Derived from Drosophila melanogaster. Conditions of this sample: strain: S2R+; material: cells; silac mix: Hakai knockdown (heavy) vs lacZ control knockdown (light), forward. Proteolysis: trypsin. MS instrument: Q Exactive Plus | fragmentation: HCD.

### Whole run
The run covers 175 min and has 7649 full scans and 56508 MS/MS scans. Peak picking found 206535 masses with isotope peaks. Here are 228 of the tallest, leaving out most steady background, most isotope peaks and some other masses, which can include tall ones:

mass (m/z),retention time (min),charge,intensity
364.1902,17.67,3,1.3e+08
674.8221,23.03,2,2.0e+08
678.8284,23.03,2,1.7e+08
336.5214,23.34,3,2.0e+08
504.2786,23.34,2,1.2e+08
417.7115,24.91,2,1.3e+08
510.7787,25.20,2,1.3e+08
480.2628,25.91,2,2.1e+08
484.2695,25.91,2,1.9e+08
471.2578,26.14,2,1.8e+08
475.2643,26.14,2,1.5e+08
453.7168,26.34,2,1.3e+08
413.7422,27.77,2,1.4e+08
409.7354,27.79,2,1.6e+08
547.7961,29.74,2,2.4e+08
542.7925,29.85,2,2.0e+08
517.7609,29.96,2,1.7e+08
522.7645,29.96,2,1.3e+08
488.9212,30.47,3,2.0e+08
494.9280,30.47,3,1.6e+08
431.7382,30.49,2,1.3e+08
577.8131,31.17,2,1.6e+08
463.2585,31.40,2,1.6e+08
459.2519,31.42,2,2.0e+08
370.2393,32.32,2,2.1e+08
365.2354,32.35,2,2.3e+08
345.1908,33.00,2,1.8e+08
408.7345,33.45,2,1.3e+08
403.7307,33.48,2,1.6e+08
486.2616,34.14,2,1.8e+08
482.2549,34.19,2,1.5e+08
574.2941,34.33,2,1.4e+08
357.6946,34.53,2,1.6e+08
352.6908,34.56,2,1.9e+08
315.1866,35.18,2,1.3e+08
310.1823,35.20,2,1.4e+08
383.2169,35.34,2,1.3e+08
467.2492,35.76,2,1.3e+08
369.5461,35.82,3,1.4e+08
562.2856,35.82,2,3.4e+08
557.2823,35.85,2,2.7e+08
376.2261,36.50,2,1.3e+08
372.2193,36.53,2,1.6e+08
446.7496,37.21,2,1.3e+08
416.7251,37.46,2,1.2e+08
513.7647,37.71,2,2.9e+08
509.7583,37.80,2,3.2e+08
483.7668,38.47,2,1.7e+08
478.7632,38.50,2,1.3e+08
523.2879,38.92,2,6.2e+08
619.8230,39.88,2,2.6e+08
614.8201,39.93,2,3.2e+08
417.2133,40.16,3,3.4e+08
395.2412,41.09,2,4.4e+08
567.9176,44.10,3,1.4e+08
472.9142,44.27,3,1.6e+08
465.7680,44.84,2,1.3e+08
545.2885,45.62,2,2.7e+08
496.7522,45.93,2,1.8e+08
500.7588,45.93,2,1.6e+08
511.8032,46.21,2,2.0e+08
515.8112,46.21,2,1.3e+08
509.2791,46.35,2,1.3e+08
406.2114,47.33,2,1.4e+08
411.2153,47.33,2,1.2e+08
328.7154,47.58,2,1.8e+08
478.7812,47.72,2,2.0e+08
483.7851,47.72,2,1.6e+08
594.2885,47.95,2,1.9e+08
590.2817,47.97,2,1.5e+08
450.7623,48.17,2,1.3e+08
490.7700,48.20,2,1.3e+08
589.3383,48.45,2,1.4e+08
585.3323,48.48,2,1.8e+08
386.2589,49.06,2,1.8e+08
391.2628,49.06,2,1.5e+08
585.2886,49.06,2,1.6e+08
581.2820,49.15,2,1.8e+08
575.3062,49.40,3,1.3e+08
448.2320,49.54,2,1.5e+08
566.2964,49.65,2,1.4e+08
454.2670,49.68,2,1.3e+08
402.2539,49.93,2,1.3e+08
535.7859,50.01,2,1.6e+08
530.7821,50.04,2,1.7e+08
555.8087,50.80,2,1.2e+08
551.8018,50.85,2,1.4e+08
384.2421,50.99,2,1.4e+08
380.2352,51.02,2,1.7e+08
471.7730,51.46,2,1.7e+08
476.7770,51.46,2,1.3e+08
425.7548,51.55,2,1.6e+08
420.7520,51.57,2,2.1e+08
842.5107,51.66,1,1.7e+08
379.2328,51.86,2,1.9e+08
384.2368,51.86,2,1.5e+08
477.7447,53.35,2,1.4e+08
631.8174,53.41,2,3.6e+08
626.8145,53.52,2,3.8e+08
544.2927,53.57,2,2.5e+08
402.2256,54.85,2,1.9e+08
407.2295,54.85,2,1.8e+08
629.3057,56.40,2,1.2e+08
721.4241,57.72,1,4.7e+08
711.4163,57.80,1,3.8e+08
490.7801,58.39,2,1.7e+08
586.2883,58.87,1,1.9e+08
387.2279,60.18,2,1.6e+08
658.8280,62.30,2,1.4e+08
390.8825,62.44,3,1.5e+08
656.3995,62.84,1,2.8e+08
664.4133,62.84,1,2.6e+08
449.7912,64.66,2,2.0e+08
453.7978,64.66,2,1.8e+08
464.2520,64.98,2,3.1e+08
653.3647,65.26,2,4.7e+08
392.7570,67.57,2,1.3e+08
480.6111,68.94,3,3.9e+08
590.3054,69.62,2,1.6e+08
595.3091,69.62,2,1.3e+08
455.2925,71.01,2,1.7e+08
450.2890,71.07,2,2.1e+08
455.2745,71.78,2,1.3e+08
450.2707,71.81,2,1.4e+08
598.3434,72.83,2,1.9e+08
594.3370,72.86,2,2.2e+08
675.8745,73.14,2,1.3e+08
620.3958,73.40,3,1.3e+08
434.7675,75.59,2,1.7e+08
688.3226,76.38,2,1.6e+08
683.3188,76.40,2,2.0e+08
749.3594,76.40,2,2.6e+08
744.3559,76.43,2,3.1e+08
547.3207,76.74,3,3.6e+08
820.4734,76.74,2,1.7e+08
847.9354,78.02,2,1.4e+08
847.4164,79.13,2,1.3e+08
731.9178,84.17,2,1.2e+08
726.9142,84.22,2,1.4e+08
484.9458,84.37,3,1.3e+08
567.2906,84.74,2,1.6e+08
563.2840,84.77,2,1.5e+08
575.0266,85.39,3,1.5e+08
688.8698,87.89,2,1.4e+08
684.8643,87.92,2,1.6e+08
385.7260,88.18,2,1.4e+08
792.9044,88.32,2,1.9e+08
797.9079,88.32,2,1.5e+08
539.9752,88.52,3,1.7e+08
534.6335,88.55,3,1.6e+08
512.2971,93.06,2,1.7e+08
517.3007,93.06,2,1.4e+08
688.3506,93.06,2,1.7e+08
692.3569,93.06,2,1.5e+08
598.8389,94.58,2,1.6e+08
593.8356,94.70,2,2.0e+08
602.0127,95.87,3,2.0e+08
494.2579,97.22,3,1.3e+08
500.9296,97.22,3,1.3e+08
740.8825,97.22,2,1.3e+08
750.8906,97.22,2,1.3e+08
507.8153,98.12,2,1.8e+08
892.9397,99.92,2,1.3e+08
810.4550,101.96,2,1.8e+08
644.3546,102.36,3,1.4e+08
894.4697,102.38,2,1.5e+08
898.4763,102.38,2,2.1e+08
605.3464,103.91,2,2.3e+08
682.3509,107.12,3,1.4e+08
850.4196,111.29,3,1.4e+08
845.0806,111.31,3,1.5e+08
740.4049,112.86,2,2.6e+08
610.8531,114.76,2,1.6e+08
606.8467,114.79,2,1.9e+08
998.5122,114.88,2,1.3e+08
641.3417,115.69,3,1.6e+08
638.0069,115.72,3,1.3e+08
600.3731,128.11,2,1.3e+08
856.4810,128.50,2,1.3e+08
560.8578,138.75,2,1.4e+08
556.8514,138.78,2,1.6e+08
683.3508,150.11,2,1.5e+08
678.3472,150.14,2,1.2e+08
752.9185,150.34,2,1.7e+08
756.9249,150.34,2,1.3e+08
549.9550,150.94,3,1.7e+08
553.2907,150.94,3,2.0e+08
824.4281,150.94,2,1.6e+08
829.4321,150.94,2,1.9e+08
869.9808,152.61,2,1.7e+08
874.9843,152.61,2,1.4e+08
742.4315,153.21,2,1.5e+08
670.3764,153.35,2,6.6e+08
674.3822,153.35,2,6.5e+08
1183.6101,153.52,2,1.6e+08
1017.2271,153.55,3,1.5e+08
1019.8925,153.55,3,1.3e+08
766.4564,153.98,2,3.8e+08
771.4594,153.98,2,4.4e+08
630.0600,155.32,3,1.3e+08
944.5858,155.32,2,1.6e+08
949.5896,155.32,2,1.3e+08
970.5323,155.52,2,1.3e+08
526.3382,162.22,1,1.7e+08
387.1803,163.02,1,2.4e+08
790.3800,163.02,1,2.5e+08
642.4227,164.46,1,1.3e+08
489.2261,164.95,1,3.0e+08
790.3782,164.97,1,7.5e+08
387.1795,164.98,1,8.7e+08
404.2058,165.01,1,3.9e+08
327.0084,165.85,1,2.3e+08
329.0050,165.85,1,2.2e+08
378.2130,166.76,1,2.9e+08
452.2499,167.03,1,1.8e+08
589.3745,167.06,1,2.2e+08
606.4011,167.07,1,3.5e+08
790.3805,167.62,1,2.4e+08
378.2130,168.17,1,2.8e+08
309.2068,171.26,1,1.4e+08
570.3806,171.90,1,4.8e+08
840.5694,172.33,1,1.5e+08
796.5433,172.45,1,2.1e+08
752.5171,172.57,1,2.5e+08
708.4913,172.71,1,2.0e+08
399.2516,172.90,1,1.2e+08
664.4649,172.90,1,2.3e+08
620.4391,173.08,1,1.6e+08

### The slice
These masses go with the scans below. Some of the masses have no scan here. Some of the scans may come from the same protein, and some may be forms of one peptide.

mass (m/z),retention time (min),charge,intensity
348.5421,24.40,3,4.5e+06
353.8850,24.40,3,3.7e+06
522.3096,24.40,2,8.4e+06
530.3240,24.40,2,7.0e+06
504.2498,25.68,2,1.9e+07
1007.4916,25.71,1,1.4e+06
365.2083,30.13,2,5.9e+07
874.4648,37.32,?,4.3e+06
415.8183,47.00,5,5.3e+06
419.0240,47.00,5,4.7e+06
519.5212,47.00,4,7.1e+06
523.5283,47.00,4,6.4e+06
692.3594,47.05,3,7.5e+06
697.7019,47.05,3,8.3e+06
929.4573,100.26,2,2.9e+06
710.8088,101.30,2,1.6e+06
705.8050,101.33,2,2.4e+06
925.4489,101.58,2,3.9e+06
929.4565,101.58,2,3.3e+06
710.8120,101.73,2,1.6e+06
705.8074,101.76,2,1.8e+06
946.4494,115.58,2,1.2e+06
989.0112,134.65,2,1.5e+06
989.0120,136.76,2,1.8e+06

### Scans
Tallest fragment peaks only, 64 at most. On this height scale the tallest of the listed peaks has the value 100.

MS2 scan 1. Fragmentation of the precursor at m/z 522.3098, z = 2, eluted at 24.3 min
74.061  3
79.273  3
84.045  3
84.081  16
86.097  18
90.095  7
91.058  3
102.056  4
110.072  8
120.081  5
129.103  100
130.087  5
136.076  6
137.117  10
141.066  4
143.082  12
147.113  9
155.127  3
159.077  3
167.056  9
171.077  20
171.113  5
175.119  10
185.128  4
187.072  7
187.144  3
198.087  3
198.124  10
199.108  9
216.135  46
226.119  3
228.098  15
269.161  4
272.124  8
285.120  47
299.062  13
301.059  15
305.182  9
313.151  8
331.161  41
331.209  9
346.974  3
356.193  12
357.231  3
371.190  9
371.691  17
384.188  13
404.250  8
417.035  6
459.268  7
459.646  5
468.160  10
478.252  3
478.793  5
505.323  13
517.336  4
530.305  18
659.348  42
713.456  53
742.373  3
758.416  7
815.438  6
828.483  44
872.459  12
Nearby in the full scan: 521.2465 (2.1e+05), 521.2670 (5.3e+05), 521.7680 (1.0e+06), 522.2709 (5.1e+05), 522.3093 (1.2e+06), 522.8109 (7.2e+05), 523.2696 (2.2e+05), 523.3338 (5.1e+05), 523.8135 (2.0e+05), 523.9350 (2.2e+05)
Top hit: SKDPVIVSAK
ID confidence: confident, 99%
Source protein: Splicing factor SRp54 (Srp54, O61646)
Annotation:
147.113  y1
305.182  y3
404.250  y4
517.336  y5
713.456  y7
357.231  y7²⁺
828.483  y8
478.793  y9²⁺
216.135  b2
331.161  b3
129.103  y1-H2O
130.087  y1-NH3
198.124  b2-H2O
199.108  b2-NH3
313.151  b3-H2O
84.081  imm(K-NH3)
86.097  imm(L/I)

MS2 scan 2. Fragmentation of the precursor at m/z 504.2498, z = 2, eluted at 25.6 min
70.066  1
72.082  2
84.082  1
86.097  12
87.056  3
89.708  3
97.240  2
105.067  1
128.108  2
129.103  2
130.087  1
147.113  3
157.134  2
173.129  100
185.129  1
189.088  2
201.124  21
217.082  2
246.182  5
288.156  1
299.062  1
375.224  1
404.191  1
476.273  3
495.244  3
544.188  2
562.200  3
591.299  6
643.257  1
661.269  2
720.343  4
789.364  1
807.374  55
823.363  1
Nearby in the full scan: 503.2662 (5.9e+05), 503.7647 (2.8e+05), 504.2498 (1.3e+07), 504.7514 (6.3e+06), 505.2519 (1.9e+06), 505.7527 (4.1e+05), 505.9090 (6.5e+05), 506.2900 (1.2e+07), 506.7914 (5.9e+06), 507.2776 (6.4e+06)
Top hit: SISEDTEVK
ID confidence: confident, 99%
Source protein: Splicing factor SRp54 (Srp54, O61646)
Annotation:
147.113  y1
246.182  y2
375.224  y3
476.273  y4
591.299  y5
720.343  y6
807.374  y7
404.191  y7²⁺
201.124  b2
288.156  b3
129.103  y1-H2O
130.087  y1-NH3
789.364  y7-H2O
173.129  a2
495.244  p-H2O²⁺
189.088  internal SE-CO
217.082  internal SE
72.082  imm(V)
84.082  imm(K-NH3)
86.097  imm(L/I)

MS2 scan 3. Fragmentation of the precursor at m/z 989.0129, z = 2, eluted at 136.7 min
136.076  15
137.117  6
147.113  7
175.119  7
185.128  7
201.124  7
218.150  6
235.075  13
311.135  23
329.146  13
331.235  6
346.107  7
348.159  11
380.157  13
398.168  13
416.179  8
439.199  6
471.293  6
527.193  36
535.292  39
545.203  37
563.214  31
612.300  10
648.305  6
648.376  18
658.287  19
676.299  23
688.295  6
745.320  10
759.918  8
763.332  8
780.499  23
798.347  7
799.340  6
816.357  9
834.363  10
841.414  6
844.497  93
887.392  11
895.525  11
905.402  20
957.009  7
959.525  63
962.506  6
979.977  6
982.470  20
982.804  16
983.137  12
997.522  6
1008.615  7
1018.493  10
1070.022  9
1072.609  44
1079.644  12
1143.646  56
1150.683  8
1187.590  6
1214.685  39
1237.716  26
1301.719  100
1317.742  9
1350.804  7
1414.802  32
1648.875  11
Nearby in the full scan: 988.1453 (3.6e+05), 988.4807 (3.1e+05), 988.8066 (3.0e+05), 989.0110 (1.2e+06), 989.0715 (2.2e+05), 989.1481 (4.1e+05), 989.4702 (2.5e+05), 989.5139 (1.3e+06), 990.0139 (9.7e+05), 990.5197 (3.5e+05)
Top hit: EAQSM[Oxidation]ISAAIDPVIGM[Oxidation]LAK
ID confidence: confident, 99%
Source protein: Splicing factor SRp54 (Srp54, O61646)
Annotation:
147.113  y1
218.150  y2
331.235  y3
535.292  y5
648.376  y6
844.497  y8
959.525  y9
1072.609  y10
1143.646  y11
1214.685  y12
1301.719  y13
1414.802  y14
1648.875  y16
329.146  b3
416.179  b4
563.214  b5
676.299  b6
763.332  b7
834.363  b8
905.402  b9
1018.493  b10
201.124  y2-NH3
471.293  y5-CH4SO
780.499  y8-CH4SO
895.525  y9-CH4SO
1008.615  y10-CH4SO
1079.644  y11-CH4SO
1150.683  y12-CH4SO
1237.716  y13-CH4SO
1350.804  y14-CH4SO
311.135  b3-H2O
398.168  b4-H2O
545.203  b5-H2O
612.300  b6-CH4SO
658.287  b6-H2O
745.320  b7-H2O
816.357  b8-H2O
887.392  b9-H2O
648.305  a6
957.009  p-CH4SO²⁺
185.128  internal AI
235.075  internal SM[Oxidation]
348.159  internal SM[Oxidation]I

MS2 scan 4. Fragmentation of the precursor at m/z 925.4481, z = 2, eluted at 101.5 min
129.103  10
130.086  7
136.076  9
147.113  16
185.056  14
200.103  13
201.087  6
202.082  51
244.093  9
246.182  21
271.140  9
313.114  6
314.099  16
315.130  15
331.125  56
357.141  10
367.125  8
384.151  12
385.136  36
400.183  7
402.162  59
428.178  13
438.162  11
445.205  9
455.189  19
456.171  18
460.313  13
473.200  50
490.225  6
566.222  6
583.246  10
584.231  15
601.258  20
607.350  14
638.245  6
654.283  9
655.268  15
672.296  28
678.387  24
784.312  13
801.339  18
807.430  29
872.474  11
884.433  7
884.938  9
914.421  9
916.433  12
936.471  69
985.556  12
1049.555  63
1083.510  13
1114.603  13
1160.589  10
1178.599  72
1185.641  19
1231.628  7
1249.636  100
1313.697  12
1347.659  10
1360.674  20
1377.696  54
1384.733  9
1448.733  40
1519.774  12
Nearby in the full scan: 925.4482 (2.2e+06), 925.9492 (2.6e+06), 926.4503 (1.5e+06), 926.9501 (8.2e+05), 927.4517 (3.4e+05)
Top hit: SNEAAQAEIEEAM[Oxidation]TIVK
ID confidence: confident, 99%
Source protein: Splicing factor SRp54 (Srp54, O61646)
Annotation:
147.113  y1
246.182  y2
460.313  y4
607.350  y5
678.387  y6
807.430  y7
936.471  y8
1049.555  y9
1178.599  y10
1249.636  y11
1377.696  y12
1448.733  y13
1519.774  y14
202.082  b2
331.125  b3
402.162  b4
473.200  b5
601.258  b6
672.296  b7
801.339  b8
914.421  b9
129.103  y1-H2O
130.086  y1-NH3
872.474  y8-CH4SO
985.556  y9-CH4SO
1114.603  y10-CH4SO
1160.589  y10-H2O
1185.641  y11-CH4SO
1231.628  y11-H2O
1313.697  y12-CH4SO
1360.674  y12-NH3
1384.733  y13-CH4SO
185.056  b2-NH3
313.114  b3-H2O
314.099  b3-NH3
384.151  b4-H2O
385.136  b4-NH3
455.189  b5-H2O
456.171  b5-NH3
583.246  b6-H2O
584.231  b6-NH3
654.283  b7-H2O
655.268  b7-NH3
784.312  b8-NH3
445.205  a5
916.433  p-H2O²⁺
200.103  internal AQ
201.087  internal EA
244.093  internal NE
271.140  internal AAQ
315.130  internal NEA
400.183  internal EAAQ

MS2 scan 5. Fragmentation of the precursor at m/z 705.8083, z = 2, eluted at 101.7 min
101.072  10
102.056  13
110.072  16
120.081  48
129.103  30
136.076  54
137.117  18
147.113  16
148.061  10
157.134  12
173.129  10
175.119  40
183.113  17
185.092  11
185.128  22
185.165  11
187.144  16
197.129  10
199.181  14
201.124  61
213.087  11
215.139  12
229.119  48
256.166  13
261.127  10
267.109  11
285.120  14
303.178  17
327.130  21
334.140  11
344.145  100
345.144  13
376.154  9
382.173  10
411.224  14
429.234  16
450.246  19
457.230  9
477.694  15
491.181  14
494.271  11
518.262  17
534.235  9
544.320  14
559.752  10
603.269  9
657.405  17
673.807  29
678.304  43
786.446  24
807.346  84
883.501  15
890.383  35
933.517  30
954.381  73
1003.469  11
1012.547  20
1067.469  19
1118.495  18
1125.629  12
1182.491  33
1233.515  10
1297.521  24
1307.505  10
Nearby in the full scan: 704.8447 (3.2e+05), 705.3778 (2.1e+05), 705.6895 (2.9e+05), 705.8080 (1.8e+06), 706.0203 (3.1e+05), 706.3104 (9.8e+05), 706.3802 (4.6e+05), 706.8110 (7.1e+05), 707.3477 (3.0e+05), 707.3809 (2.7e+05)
Top hit: LDDLM[Oxidation]EC[Nethylmaleimide]FQR
ID confidence: confident, 99%
Source protein: Splicing factor SRp54 (Srp54, O61646)
Annotation:
175.119  y1
303.178  y2
450.246  y3
678.304  y4
807.346  y5
954.381  y6
477.694  y6²⁺
1067.469  y7
534.235  y7²⁺
1182.491  y8
1297.521  y9
229.119  b2
344.145  b3
457.230  b4
890.383  y6-CH4SO
1003.469  y7-CH4SO
1118.495  y8-CH4SO
1233.515  y9-CH4SO
201.124  a2
429.234  a4
673.807  p-CH4SO²⁺
261.127  internal LM[Oxidation]
376.154  internal DLM[Oxidation]
491.181  internal DDLM[Oxidation]
101.072  imm(Q)
102.056  imm(E)
120.081  imm(F)

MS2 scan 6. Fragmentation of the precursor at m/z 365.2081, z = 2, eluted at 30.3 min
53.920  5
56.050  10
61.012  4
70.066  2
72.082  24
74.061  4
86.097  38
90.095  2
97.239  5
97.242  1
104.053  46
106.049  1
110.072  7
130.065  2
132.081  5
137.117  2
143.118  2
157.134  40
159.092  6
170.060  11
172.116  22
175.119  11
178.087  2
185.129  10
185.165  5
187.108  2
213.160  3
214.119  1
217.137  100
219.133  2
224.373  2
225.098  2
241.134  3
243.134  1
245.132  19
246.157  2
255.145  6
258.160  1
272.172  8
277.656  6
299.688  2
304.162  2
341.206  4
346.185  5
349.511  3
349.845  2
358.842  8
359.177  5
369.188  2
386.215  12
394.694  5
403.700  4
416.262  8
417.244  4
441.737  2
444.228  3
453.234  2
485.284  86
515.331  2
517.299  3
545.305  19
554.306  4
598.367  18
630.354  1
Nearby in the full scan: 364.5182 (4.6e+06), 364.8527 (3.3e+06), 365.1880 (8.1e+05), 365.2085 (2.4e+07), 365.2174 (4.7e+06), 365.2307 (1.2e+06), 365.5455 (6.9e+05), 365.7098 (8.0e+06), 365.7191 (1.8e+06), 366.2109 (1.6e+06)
Top hit: unassigned

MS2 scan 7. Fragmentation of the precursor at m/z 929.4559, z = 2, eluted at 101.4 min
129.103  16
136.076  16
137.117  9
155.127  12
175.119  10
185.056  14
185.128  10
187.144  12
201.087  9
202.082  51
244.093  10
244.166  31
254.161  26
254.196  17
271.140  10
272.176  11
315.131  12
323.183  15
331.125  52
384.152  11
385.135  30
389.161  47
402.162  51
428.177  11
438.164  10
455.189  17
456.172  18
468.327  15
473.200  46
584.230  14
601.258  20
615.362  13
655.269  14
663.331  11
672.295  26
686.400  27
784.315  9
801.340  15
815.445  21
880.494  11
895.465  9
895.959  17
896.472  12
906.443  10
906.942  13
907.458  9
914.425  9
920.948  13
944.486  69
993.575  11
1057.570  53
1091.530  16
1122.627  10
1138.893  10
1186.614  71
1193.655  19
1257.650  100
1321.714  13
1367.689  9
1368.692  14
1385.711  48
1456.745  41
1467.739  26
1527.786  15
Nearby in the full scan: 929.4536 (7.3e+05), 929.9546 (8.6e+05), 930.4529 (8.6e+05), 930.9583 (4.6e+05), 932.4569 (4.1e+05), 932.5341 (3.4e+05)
Compared with scan 4, the neutral mass is about 8.02 Da heavier. The peaks in common include scan 4's b2, b3, b4, b5, b6, b7, b8 and b9. Shifted by that mass: that scan's y1 to 155.127, y2 to 254.196, y4 to 468.327, y5 to 615.362, y6 to 686.400.
Top hit: SNEAAQAEIEEAM[Oxidation]TIVK[Label:13C(6)15N(2)]
ID confidence: confident, 99%
Source protein: Splicing factor SRp54 (Srp54, O61646)
Annotation:
155.127  y1
254.196  y2
468.327  y4
615.362  y5
686.400  y6
815.445  y7
944.486  y8
1057.570  y9
1186.614  y10
1257.650  y11
1385.711  y12
1456.745  y13
1527.786  y14
202.082  b2
331.125  b3
402.162  b4
473.200  b5
601.258  b6
672.295  b7
801.340  b8
914.425  b9
137.117  y1-H2O
880.494  y8-CH4SO
993.575  y9-CH4SO
1193.655  y11-CH4SO
1321.714  y12-CH4SO
1367.689  y12-H2O
1368.692  y12-NH3
185.056  b2-NH3
384.152  b4-H2O
385.135  b4-NH3
455.189  b5-H2O
456.172  b5-NH3
584.230  b6-NH3
655.269  b7-NH3
784.315  b8-NH3
920.948  p-NH3²⁺
201.087  internal EA
244.093  internal NE
271.140  internal AAQ
315.131  internal NEA

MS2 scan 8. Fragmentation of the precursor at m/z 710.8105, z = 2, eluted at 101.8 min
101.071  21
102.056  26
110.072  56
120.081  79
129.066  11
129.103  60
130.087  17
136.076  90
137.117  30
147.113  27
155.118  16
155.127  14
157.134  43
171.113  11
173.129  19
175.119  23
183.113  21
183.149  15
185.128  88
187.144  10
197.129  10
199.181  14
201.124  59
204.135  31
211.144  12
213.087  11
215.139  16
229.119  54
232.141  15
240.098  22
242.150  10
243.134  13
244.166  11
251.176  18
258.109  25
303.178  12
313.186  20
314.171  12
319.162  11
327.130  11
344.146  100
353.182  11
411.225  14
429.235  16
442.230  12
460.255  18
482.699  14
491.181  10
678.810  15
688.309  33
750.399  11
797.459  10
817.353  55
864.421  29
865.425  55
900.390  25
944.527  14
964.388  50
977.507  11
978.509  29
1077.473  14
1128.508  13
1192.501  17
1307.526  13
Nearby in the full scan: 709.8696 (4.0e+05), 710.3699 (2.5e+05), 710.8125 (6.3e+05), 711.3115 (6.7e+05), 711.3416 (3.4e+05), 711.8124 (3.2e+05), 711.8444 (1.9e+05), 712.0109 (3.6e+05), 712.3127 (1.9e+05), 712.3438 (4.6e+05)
Against scan 5, this peptide measures about 10.00 Da heavier. Shared peaks include scan 5's b2 and b3. Shifted by that mass: scan 5's y1 to 185.128, y2 to 313.186, y3 to 460.255, y4 to 688.309, y5 to 817.353.
Top hit: LDDLM[Oxidation]EC[Nethylmaleimide]FQR[Label:13C(6)15N(4)]
ID confidence: confident, 99%
Source protein: Splicing factor SRp54 (Srp54, O61646)
Annotation:
185.128  y1
313.186  y2
460.255  y3
688.309  y4
817.353  y5
964.388  y6
482.699  y6²⁺
1077.473  y7
1192.501  y8
1307.526  y9
229.119  b2
344.146  b3
900.390  y6-CH4SO
1128.508  y8-CH4SO
201.124  a2
678.810  p-CH4SO²⁺
491.181  internal DDLM[Oxidation]
101.071  imm(Q)
102.056  imm(E)
120.081  imm(F)

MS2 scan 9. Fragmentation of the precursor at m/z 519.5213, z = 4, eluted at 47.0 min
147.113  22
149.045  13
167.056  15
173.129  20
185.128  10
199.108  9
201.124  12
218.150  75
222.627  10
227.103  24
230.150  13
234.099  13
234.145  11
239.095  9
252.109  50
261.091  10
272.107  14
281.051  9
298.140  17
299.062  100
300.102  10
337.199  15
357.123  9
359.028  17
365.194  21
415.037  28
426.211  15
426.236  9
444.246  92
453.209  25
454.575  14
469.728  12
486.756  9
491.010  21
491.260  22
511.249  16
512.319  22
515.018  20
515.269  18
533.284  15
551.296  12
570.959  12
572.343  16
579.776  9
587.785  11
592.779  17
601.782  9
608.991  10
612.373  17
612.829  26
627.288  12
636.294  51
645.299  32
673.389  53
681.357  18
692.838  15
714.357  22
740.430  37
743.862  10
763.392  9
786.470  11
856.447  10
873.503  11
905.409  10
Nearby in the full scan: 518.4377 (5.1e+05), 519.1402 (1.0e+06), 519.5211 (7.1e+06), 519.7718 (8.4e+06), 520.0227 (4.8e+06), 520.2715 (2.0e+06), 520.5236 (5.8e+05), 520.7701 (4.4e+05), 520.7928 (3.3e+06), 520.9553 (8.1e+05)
Top hit: GGHLSVYHSTYSITKPEAK
ID confidence: confident, 99%
Source protein: Splicing factor SRp54 (Srp54, O61646)
Annotation:
147.113  y1
218.150  y2
444.246  y4
222.627  y4²⁺
572.343  y5
673.389  y6
337.199  y6²⁺
786.470  y7
873.503  y8
612.829  y11²⁺
681.357  y12²⁺
454.575  y12³⁺
570.959  y15³⁺
491.010  y17⁴⁺
252.109  b3
365.194  b4
551.296  b6
714.357  b7
426.211  b8²⁺
469.728  b9²⁺
601.782  b11²⁺
645.299  b12²⁺
201.124  y2-NH3
426.236  y4-H2O
234.099  b3-H2O
533.284  b6-H2O
511.249  b10-H2O²⁺
592.779  b11-H2O²⁺
636.294  b12-H2O²⁺
692.838  b13-H2O²⁺
515.018  p-H2O⁴⁺
199.108  internal PE-CO
227.103  internal PE
230.150  internal TK
298.140  internal PEA
491.260  y17⁴⁺+i
515.269  p-H2O⁴⁺+i

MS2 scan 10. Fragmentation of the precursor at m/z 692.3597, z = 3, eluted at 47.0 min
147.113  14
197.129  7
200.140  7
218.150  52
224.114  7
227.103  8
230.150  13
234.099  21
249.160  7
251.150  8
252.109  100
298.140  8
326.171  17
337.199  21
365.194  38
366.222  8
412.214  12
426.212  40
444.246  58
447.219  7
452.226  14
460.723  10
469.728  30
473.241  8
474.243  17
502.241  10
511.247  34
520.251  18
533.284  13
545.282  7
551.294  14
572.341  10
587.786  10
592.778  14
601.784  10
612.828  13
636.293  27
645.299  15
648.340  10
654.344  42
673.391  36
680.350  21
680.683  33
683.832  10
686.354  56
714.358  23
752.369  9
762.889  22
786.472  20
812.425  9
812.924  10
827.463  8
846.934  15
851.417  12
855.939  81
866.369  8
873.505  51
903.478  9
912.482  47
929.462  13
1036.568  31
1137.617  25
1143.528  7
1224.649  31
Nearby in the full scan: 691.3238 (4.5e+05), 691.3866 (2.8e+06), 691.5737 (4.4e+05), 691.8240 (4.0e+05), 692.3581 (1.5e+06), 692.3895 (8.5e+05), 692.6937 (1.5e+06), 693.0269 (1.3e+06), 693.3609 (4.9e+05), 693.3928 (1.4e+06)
The same neutral mass as scan 9, in a different charge state and at about the same time. Recurring here: that scan's y2, y4, y5, y6, y6²⁺, y7, y8 and y11²⁺.
Top hit: GGHLSVYHSTYSITKPEAK
ID confidence: confident, 99%
Source protein: Splicing factor SRp54 (Srp54, O61646)
Annotation:
147.113  y1
218.150  y2
444.246  y4
572.341  y5
673.391  y6
337.199  y6²⁺
786.472  y7
873.505  y8
1036.568  y9
1137.617  y10
1224.649  y11
612.828  y11²⁺
762.889  y13²⁺
812.425  y14²⁺
855.939  y15²⁺
912.482  y16²⁺
654.344  y17³⁺
252.109  b3
365.194  b4
452.226  b5
551.294  b6
714.358  b7
851.417  b8
426.212  b8²⁺
469.728  b9²⁺
520.251  b10²⁺
601.784  b11²⁺
645.299  b12²⁺
752.369  b14²⁺
929.462  b17²⁺
200.140  y2-H2O
846.934  y15-H2O²⁺
903.478  y16-H2O²⁺
234.099  b3-H2O
533.284  b6-H2O
460.723  b9-H2O²⁺
511.247  b10-H2O²⁺
592.778  b11-H2O²⁺
636.293  b12-H2O²⁺
224.114  a3
686.354  p-H2O³⁺
227.103  internal PE
230.150  internal TK
251.150  internal HL
298.140  internal PEA
812.924  y14²⁺+i

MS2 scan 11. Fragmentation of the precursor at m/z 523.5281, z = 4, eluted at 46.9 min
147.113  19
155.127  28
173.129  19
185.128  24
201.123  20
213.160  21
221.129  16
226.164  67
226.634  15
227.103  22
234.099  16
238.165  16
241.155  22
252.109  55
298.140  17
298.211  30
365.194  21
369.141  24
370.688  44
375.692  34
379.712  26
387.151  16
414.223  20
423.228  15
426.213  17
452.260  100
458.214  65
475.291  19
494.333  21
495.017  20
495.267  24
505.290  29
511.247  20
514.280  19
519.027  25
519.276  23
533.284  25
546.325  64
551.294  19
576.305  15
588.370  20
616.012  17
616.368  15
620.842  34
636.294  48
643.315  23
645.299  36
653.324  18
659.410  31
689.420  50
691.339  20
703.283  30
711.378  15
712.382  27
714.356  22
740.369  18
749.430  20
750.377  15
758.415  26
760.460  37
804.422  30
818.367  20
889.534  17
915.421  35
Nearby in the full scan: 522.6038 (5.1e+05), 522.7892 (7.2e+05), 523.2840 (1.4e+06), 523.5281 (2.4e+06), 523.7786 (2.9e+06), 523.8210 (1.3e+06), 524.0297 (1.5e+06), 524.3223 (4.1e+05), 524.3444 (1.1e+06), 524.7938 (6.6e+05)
Relative to scan 10, the neutral mass is about 16.03 Da heavier. Shared peaks include that scan's b3, b4, b6, b7, b8²⁺ and b12²⁺. Shifted by that mass, divided by the ion's charge: scan 10's y5 to 588.370, y6 to 689.420, y8 to 889.534, y11²⁺ to 620.842.
Top hit: GGHLSVYHSTYSITK[Label:13C(6)15N(2)]PEAK[Label:13C(6)15N(2)]
ID confidence: confident, 99%
Source protein: Splicing factor SRp54 (Srp54, O61646)
Annotation:
155.127  y1
226.164  y2
452.260  y4
226.634  y4²⁺
588.370  y5
689.420  y6
889.534  y8
620.842  y11²⁺
576.305  y15³⁺
495.017  y17⁴⁺
252.109  b3
365.194  b4
551.294  b6
714.356  b7
426.213  b8²⁺
645.299  b12²⁺
234.099  b3-H2O
533.284  b6-H2O
511.247  b10-H2O²⁺
636.294  b12-H2O²⁺
519.027  p-H2O⁴⁺
173.129  internal LS-CO
201.123  internal LS
227.103  internal PE
238.165  internal TK[Label:13C(6)15N(2)]
298.140  internal PEA
495.267  y17⁴⁺+i
519.276  p-H2O⁴⁺+i

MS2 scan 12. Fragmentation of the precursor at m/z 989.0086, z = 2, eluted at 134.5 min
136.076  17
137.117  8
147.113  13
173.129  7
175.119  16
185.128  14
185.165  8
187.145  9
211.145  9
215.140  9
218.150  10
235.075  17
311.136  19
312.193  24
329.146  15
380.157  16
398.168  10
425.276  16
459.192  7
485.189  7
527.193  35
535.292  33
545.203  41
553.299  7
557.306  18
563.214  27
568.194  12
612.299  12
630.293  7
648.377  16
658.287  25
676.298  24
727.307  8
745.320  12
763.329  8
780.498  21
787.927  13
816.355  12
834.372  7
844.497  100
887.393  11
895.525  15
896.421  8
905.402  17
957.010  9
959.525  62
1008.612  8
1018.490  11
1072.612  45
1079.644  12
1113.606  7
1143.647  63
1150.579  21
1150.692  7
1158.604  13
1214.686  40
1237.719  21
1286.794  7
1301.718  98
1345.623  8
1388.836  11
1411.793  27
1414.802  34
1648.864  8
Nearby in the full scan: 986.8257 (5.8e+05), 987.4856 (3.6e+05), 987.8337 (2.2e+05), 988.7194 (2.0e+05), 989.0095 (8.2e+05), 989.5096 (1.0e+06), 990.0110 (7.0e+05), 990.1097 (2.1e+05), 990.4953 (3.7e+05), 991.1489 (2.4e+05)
Same precursor as scan 3, but 2 min earlier. The peaks in common include scan 3's y8, y9, y10, y11, y12, y13, y14 and y16.
Top hit: EAQSM[Oxidation]ISAAIDPVIGM[Oxidation]LAK
ID confidence: confident, 99%
Source protein: Splicing factor SRp54 (Srp54, O61646)
Annotation:
147.113  y1
218.150  y2
535.292  y5
648.377  y6
844.497  y8
959.525  y9
1072.612  y10
1143.647  y11
1214.686  y12
1301.718  y13
1414.802  y14
1648.864  y16
329.146  b3
563.214  b5
676.298  b6
763.329  b7
834.372  b8
905.402  b9
1018.490  b10
780.498  y8-CH4SO
895.525  y9-CH4SO
1008.612  y10-CH4SO
1079.644  y11-CH4SO
1150.692  y12-CH4SO
1237.719  y13-CH4SO
311.136  b3-H2O
398.168  b4-H2O
545.203  b5-H2O
612.299  b6-CH4SO
658.287  b6-H2O
745.320  b7-H2O
816.355  b8-H2O
887.393  b9-H2O
957.010  p-CH4SO²⁺
185.128  internal AI
235.075  internal SM[Oxidation]

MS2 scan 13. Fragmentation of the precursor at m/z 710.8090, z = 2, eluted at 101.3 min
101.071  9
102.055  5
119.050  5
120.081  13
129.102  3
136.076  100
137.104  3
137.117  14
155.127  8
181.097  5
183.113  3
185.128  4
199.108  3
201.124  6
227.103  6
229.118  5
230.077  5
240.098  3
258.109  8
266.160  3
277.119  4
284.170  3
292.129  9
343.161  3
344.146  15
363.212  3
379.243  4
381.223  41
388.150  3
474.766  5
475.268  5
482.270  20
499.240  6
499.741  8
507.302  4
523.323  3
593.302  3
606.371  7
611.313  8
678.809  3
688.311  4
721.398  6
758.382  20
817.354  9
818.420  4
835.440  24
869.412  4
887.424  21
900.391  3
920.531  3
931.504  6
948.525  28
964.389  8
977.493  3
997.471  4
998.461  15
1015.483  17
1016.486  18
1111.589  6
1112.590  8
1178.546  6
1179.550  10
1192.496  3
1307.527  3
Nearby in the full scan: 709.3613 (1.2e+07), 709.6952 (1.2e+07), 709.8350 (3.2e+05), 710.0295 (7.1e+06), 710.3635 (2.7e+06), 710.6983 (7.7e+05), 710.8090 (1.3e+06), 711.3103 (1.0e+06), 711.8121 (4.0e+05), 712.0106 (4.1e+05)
The same precursor as scan 8 and at about the same time. The peaks in common include scan 8's b2, b3, y1, y4, y5, y6, y8 and y9.
Top hit: LDDLM[Oxidation]EC[Nethylmaleimide]FQR[Label:13C(6)15N(4)]
ID confidence: fairly confident, 90%
Source protein: Splicing factor SRp54 (Srp54, O61646)
Annotation:
185.128  y1
688.311  y4
817.354  y5
964.389  y6
1192.496  y8
1307.527  y9
229.118  b2
344.146  b3
900.391  y6-CH4SO
201.124  a2
678.809  p-CH4SO²⁺
101.071  imm(Q)
102.055  imm(E)
120.081  imm(F)

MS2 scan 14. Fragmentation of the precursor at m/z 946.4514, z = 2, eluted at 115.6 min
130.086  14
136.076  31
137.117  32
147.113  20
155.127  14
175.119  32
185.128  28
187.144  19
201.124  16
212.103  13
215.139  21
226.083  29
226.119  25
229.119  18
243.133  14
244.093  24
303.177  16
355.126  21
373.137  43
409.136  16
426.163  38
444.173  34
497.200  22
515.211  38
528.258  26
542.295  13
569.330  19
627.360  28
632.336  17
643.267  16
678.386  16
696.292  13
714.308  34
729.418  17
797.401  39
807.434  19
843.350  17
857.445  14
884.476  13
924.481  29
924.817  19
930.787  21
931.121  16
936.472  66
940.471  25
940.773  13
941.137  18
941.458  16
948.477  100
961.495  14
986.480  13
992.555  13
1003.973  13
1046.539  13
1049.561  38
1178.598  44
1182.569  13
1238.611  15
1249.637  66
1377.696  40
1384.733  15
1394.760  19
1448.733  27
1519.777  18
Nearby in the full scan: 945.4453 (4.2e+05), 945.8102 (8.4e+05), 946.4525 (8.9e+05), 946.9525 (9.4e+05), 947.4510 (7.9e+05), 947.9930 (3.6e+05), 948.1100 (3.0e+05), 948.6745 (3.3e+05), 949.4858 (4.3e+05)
Compared with scan 4, the neutral mass is about 42.01 Da heavier. The peaks in common include that scan's y7, y8, y9, y10, y11, y12, y13 and y14. Moved by the same mass: that scan's b2 to 244.093, b3 to 373.137, b4 to 444.173, b5 to 515.211, b6 to 643.267.
Top hit: [Acetyl]-SNEAAQAEIEEAM[Oxidation]TIVK
ID confidence: leaning, 80%
Source protein: Splicing factor SRp54 (Srp54, O61646), if the peptide is right
Annotation:
147.113  y1
678.386  y6
807.434  y7
936.472  y8
1049.561  y9
1178.598  y10
1249.637  y11
1377.696  y12
1448.733  y13
1519.777  y14
244.093  b2
373.137  b3
444.173  b4
515.211  b5
643.267  b6
714.308  b7
843.350  b8
130.086  y1-NH3
1384.733  y13-CH4SO
226.083  b2-H2O
355.126  b3-H2O
426.163  b4-H2O
497.200  b5-H2O
696.292  b7-H2O
187.144  internal TI-CO
215.139  internal TI
243.133  internal EI

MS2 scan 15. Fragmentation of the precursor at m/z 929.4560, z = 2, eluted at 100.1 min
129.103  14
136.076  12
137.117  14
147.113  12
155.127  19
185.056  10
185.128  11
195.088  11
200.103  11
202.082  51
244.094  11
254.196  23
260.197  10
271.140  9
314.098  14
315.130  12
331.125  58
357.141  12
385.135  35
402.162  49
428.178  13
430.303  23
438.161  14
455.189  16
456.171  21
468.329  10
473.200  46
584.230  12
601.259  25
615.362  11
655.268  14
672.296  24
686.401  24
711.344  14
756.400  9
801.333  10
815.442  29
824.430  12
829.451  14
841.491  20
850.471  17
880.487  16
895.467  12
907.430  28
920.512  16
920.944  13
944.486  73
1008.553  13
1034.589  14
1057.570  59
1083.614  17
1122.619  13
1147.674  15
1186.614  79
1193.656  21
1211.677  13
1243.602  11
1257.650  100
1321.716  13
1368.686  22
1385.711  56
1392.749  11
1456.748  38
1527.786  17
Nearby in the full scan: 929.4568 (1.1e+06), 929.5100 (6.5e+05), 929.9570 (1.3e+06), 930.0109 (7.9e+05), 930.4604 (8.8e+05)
Same precursor as scan 7. Shared peaks include that scan's y7, y8, y9, y10, y11, y12, y13 and y14.
Top hit: SNEAAQAEIEEAM[Oxidation]TIVK[Label:13C(6)15N(2)]
ID confidence: confident, 99%
Source protein: Splicing factor SRp54 (Srp54, O61646)
Annotation:
155.127  y1
254.196  y2
468.329  y4
615.362  y5
686.401  y6
815.442  y7
944.486  y8
1057.570  y9
1186.614  y10
1257.650  y11
1385.711  y12
1456.748  y13
1527.786  y14
202.082  b2
331.125  b3
402.162  b4
473.200  b5
601.259  b6
672.296  b7
801.333  b8
137.117  y1-H2O
880.487  y8-CH4SO
1122.619  y10-CH4SO
1193.656  y11-CH4SO
1321.716  y12-CH4SO
1368.686  y12-NH3
1392.749  y13-CH4SO
185.056  b2-NH3
314.098  b3-NH3
385.135  b4-NH3
455.189  b5-H2O
456.171  b5-NH3
584.230  b6-NH3
655.268  b7-NH3
920.944  p-NH3²⁺
200.103  internal AQ
244.094  internal NE
271.140  internal AAQ
315.130  internal NEA

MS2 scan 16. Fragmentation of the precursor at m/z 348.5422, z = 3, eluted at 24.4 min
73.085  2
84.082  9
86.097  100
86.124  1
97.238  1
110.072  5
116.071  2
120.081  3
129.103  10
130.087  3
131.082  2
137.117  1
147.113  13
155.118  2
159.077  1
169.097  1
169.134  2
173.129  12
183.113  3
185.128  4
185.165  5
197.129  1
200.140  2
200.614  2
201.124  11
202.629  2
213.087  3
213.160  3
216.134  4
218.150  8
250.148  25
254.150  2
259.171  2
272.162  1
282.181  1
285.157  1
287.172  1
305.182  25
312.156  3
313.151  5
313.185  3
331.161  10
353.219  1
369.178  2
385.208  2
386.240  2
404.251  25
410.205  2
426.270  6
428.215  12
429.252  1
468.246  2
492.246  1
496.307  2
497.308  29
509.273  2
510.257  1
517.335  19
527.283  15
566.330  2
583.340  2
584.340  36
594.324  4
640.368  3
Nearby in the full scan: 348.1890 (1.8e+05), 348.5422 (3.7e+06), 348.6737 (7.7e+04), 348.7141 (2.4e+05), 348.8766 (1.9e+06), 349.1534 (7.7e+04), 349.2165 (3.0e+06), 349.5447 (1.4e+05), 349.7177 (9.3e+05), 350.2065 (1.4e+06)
Same neutral mass as scan 1, at another charge and at about the same time. Shared peaks include scan 1's b2, b3, y1, y3, y4 and y5.
Top hit: SKDPVIVSAK
ID confidence: confident, 99%
Source protein: Splicing factor SRp54 (Srp54, O61646)
Annotation:
147.113  y1
218.150  y2
305.182  y3
404.251  y4
202.629  y4²⁺
517.335  y5
259.171  y5²⁺
216.134  b2
331.161  b3
428.215  b4
527.283  b5
640.368  b6
129.103  y1-H2O
130.087  y1-NH3
200.140  y2-H2O
201.124  y2-NH3
287.172  y3-H2O
386.240  y4-H2O
313.151  b3-H2O
410.205  b4-H2O
509.273  b5-H2O
510.257  b5-NH3
131.082  internal SA-CO
159.077  internal SA
169.134  internal PV-CO
185.165  internal VI-CO
197.129  internal PV
213.087  internal DP
213.160  internal VI
312.156  internal DPV
84.082  imm(K-NH3)
86.097  imm(L/I)

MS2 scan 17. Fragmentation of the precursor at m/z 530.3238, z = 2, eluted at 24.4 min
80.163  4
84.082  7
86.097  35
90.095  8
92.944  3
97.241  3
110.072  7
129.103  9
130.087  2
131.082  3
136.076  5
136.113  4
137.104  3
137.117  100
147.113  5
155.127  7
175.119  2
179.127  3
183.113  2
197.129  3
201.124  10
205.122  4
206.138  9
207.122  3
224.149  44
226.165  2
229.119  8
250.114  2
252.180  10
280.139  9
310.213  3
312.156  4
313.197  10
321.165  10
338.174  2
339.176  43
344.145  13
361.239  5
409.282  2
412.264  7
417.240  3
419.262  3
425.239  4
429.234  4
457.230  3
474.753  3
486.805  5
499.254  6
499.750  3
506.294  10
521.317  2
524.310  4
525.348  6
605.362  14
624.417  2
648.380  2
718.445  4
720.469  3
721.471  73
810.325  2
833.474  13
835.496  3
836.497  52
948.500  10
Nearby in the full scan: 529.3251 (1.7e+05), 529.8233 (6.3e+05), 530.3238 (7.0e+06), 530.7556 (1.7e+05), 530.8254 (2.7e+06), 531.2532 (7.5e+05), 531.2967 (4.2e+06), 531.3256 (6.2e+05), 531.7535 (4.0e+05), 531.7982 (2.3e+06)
Top hit: SK[Label:13C(6)15N(2)]DPVIVSAK[Label:13C(6)15N(2)]
ID confidence: confident, 99%
Source protein: Splicing factor SRp54 (Srp54, O61646)
Annotation:
155.127  y1
226.165  y2
313.197  y3
412.264  y4
525.348  y5
624.417  y6
721.471  y7
361.239  y7²⁺
836.497  y8
486.805  y9²⁺
224.149  b2
339.176  b3
648.380  b6
137.117  y1-H2O
206.138  b2-H2O
207.122  b2-NH3
321.165  b3-H2O
521.317  p-H2O²⁺
197.129  internal PV
310.213  internal PVI
312.156  internal DPV
409.282  internal PVIV
425.239  internal DPVI
86.097  imm(L/I)

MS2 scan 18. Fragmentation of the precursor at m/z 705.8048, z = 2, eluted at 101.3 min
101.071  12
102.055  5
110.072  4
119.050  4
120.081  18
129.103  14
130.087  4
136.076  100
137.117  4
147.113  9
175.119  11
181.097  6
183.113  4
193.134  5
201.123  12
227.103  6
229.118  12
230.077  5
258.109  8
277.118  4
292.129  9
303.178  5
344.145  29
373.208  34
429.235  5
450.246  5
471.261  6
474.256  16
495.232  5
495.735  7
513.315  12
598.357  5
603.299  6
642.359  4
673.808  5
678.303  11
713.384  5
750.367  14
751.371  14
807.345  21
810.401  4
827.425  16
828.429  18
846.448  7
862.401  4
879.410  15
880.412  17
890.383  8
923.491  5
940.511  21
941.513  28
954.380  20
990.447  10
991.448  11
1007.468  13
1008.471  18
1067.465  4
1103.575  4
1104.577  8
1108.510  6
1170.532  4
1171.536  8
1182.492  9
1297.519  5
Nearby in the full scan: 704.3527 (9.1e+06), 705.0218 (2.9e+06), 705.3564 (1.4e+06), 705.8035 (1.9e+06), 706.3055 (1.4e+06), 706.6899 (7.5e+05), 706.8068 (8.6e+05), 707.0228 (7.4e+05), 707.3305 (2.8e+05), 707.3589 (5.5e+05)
Same precursor as scan 5 and at about the same time. Recurring here: scan 5's y2, y3, y4, y5, y6, y7, y8 and y9.
Top hit: LDDLM[Oxidation]EC[Nethylmaleimide]FQR
ID confidence: confident, 99%
Source protein: Splicing factor SRp54 (Srp54, O61646)
Annotation:
175.119  y1
303.178  y2
450.246  y3
678.303  y4
807.345  y5
954.380  y6
1067.465  y7
1182.492  y8
1297.519  y9
229.118  b2
344.145  b3
890.383  y6-CH4SO
201.123  a2
673.808  p-CH4SO²⁺
101.071  imm(Q)
102.055  imm(E)
120.081  imm(F)

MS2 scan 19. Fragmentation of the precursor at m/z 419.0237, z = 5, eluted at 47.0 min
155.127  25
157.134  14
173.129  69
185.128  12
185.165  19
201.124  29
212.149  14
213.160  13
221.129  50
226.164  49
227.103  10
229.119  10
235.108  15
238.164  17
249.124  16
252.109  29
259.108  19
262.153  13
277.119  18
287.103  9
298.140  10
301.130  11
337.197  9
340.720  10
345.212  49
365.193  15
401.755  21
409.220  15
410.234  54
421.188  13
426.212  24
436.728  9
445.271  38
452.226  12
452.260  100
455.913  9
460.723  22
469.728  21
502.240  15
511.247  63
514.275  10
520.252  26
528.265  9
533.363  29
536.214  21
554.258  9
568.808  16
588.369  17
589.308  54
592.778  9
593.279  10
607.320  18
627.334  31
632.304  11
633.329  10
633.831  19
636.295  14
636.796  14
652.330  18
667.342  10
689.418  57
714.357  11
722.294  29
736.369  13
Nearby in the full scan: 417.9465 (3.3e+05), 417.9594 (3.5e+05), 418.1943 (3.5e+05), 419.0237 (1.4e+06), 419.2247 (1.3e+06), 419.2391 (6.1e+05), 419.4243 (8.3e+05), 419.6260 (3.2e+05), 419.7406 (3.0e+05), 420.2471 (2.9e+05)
The same neutral mass as scan 11, at another charge and at about the same time. Shared peaks include scan 11's b4, b7, b8²⁺, y1, y2, y4, y5 and y6.
Top hit: GGHLSVYHSTYSITK[Label:13C(6)15N(2)]PEAK[Label:13C(6)15N(2)]
ID confidence: confident, 99%
Source protein: Splicing factor SRp54 (Srp54, O61646)
Annotation:
155.127  y1
226.164  y2
452.260  y4
588.369  y5
689.418  y6
345.212  y6²⁺
401.755  y7²⁺
445.271  y8²⁺
514.275  y13³⁺
252.109  b3
365.193  b4
452.226  b5
714.357  b7
426.212  b8²⁺
469.728  b9²⁺
520.252  b10²⁺
337.197  y3-H2O
568.808  y10-NH3²⁺
460.723  b9-H2O²⁺
511.247  b10-H2O²⁺
592.778  b11-H2O²⁺
636.295  b12-H2O²⁺
173.129  internal LS-CO
201.124  internal LS
227.103  internal PE
238.164  internal TK[Label:13C(6)15N(2)]
298.140  internal PEA
301.130  internal YH
593.279  b11-H2O²⁺+i
636.796  b12-H2O²⁺+i

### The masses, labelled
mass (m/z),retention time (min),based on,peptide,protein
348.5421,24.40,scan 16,SKDPVIVSAK,Srp54
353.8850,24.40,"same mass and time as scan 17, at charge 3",SK[Label:13C(6)15N(2)]DPVIVSAK[Label:13C(6)15N(2)],Srp54
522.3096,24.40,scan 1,SKDPVIVSAK,Srp54
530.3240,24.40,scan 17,SK[Label:13C(6)15N(2)]DPVIVSAK[Label:13C(6)15N(2)],Srp54
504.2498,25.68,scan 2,SISEDTEVK,Srp54
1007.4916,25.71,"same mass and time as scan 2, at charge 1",SISEDTEVK,Srp54
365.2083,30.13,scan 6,unlabelled,-
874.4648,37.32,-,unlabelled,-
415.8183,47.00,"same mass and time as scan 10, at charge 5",GGHLSVYHSTYSITKPEAK,Srp54
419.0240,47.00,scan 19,GGHLSVYHSTYSITK[Label:13C(6)15N(2)]PEAK[Label:13C(6)15N(2)],Srp54
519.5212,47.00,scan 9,GGHLSVYHSTYSITKPEAK,Srp54
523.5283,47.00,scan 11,GGHLSVYHSTYSITK[Label:13C(6)15N(2)]PEAK[Label:13C(6)15N(2)],Srp54
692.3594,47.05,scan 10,GGHLSVYHSTYSITKPEAK,Srp54
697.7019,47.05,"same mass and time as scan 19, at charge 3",GGHLSVYHSTYSITK[Label:13C(6)15N(2)]PEAK[Label:13C(6)15N(2)],Srp54
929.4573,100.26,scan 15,SNEAAQAEIEEAM[Oxidation]TIVK[Label:13C(6)15N(2)],Srp54
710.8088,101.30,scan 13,LDDLM[Oxidation]EC[Nethylmaleimide]FQR[Label:13C(6)15N(4)],Srp54
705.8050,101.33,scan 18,LDDLM[Oxidation]EC[Nethylmaleimide]FQR,Srp54
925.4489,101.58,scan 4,SNEAAQAEIEEAM[Oxidation]TIVK,Srp54
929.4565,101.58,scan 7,SNEAAQAEIEEAM[Oxidation]TIVK[Label:13C(6)15N(2)],Srp54
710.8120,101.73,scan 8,LDDLM[Oxidation]EC[Nethylmaleimide]FQR[Label:13C(6)15N(4)],Srp54
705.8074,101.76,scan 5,LDDLM[Oxidation]EC[Nethylmaleimide]FQR,Srp54
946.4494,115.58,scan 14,[Acetyl]-SNEAAQAEIEEAM[Oxidation]TIVK (uncertain),"Srp54, if the peptide is right"
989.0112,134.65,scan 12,EAQSM[Oxidation]ISAAIDPVIGM[Oxidation]LAK,Srp54
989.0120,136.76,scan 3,EAQSM[Oxidation]ISAAIDPVIGM[Oxidation]LAK,Srp54

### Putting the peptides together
- Scans 1, 2, 3, 4, 5, 7, 8, 9, 10, 11, 12, 13, 15, 16, 17, 18 and 19: 6 peptides of Splicing factor SRp54 (Srp54, O61646). These scans cover residues 177-186, 227-281, 450-459 and 477-485 of its 513 residues. Scan 14 may belong here too.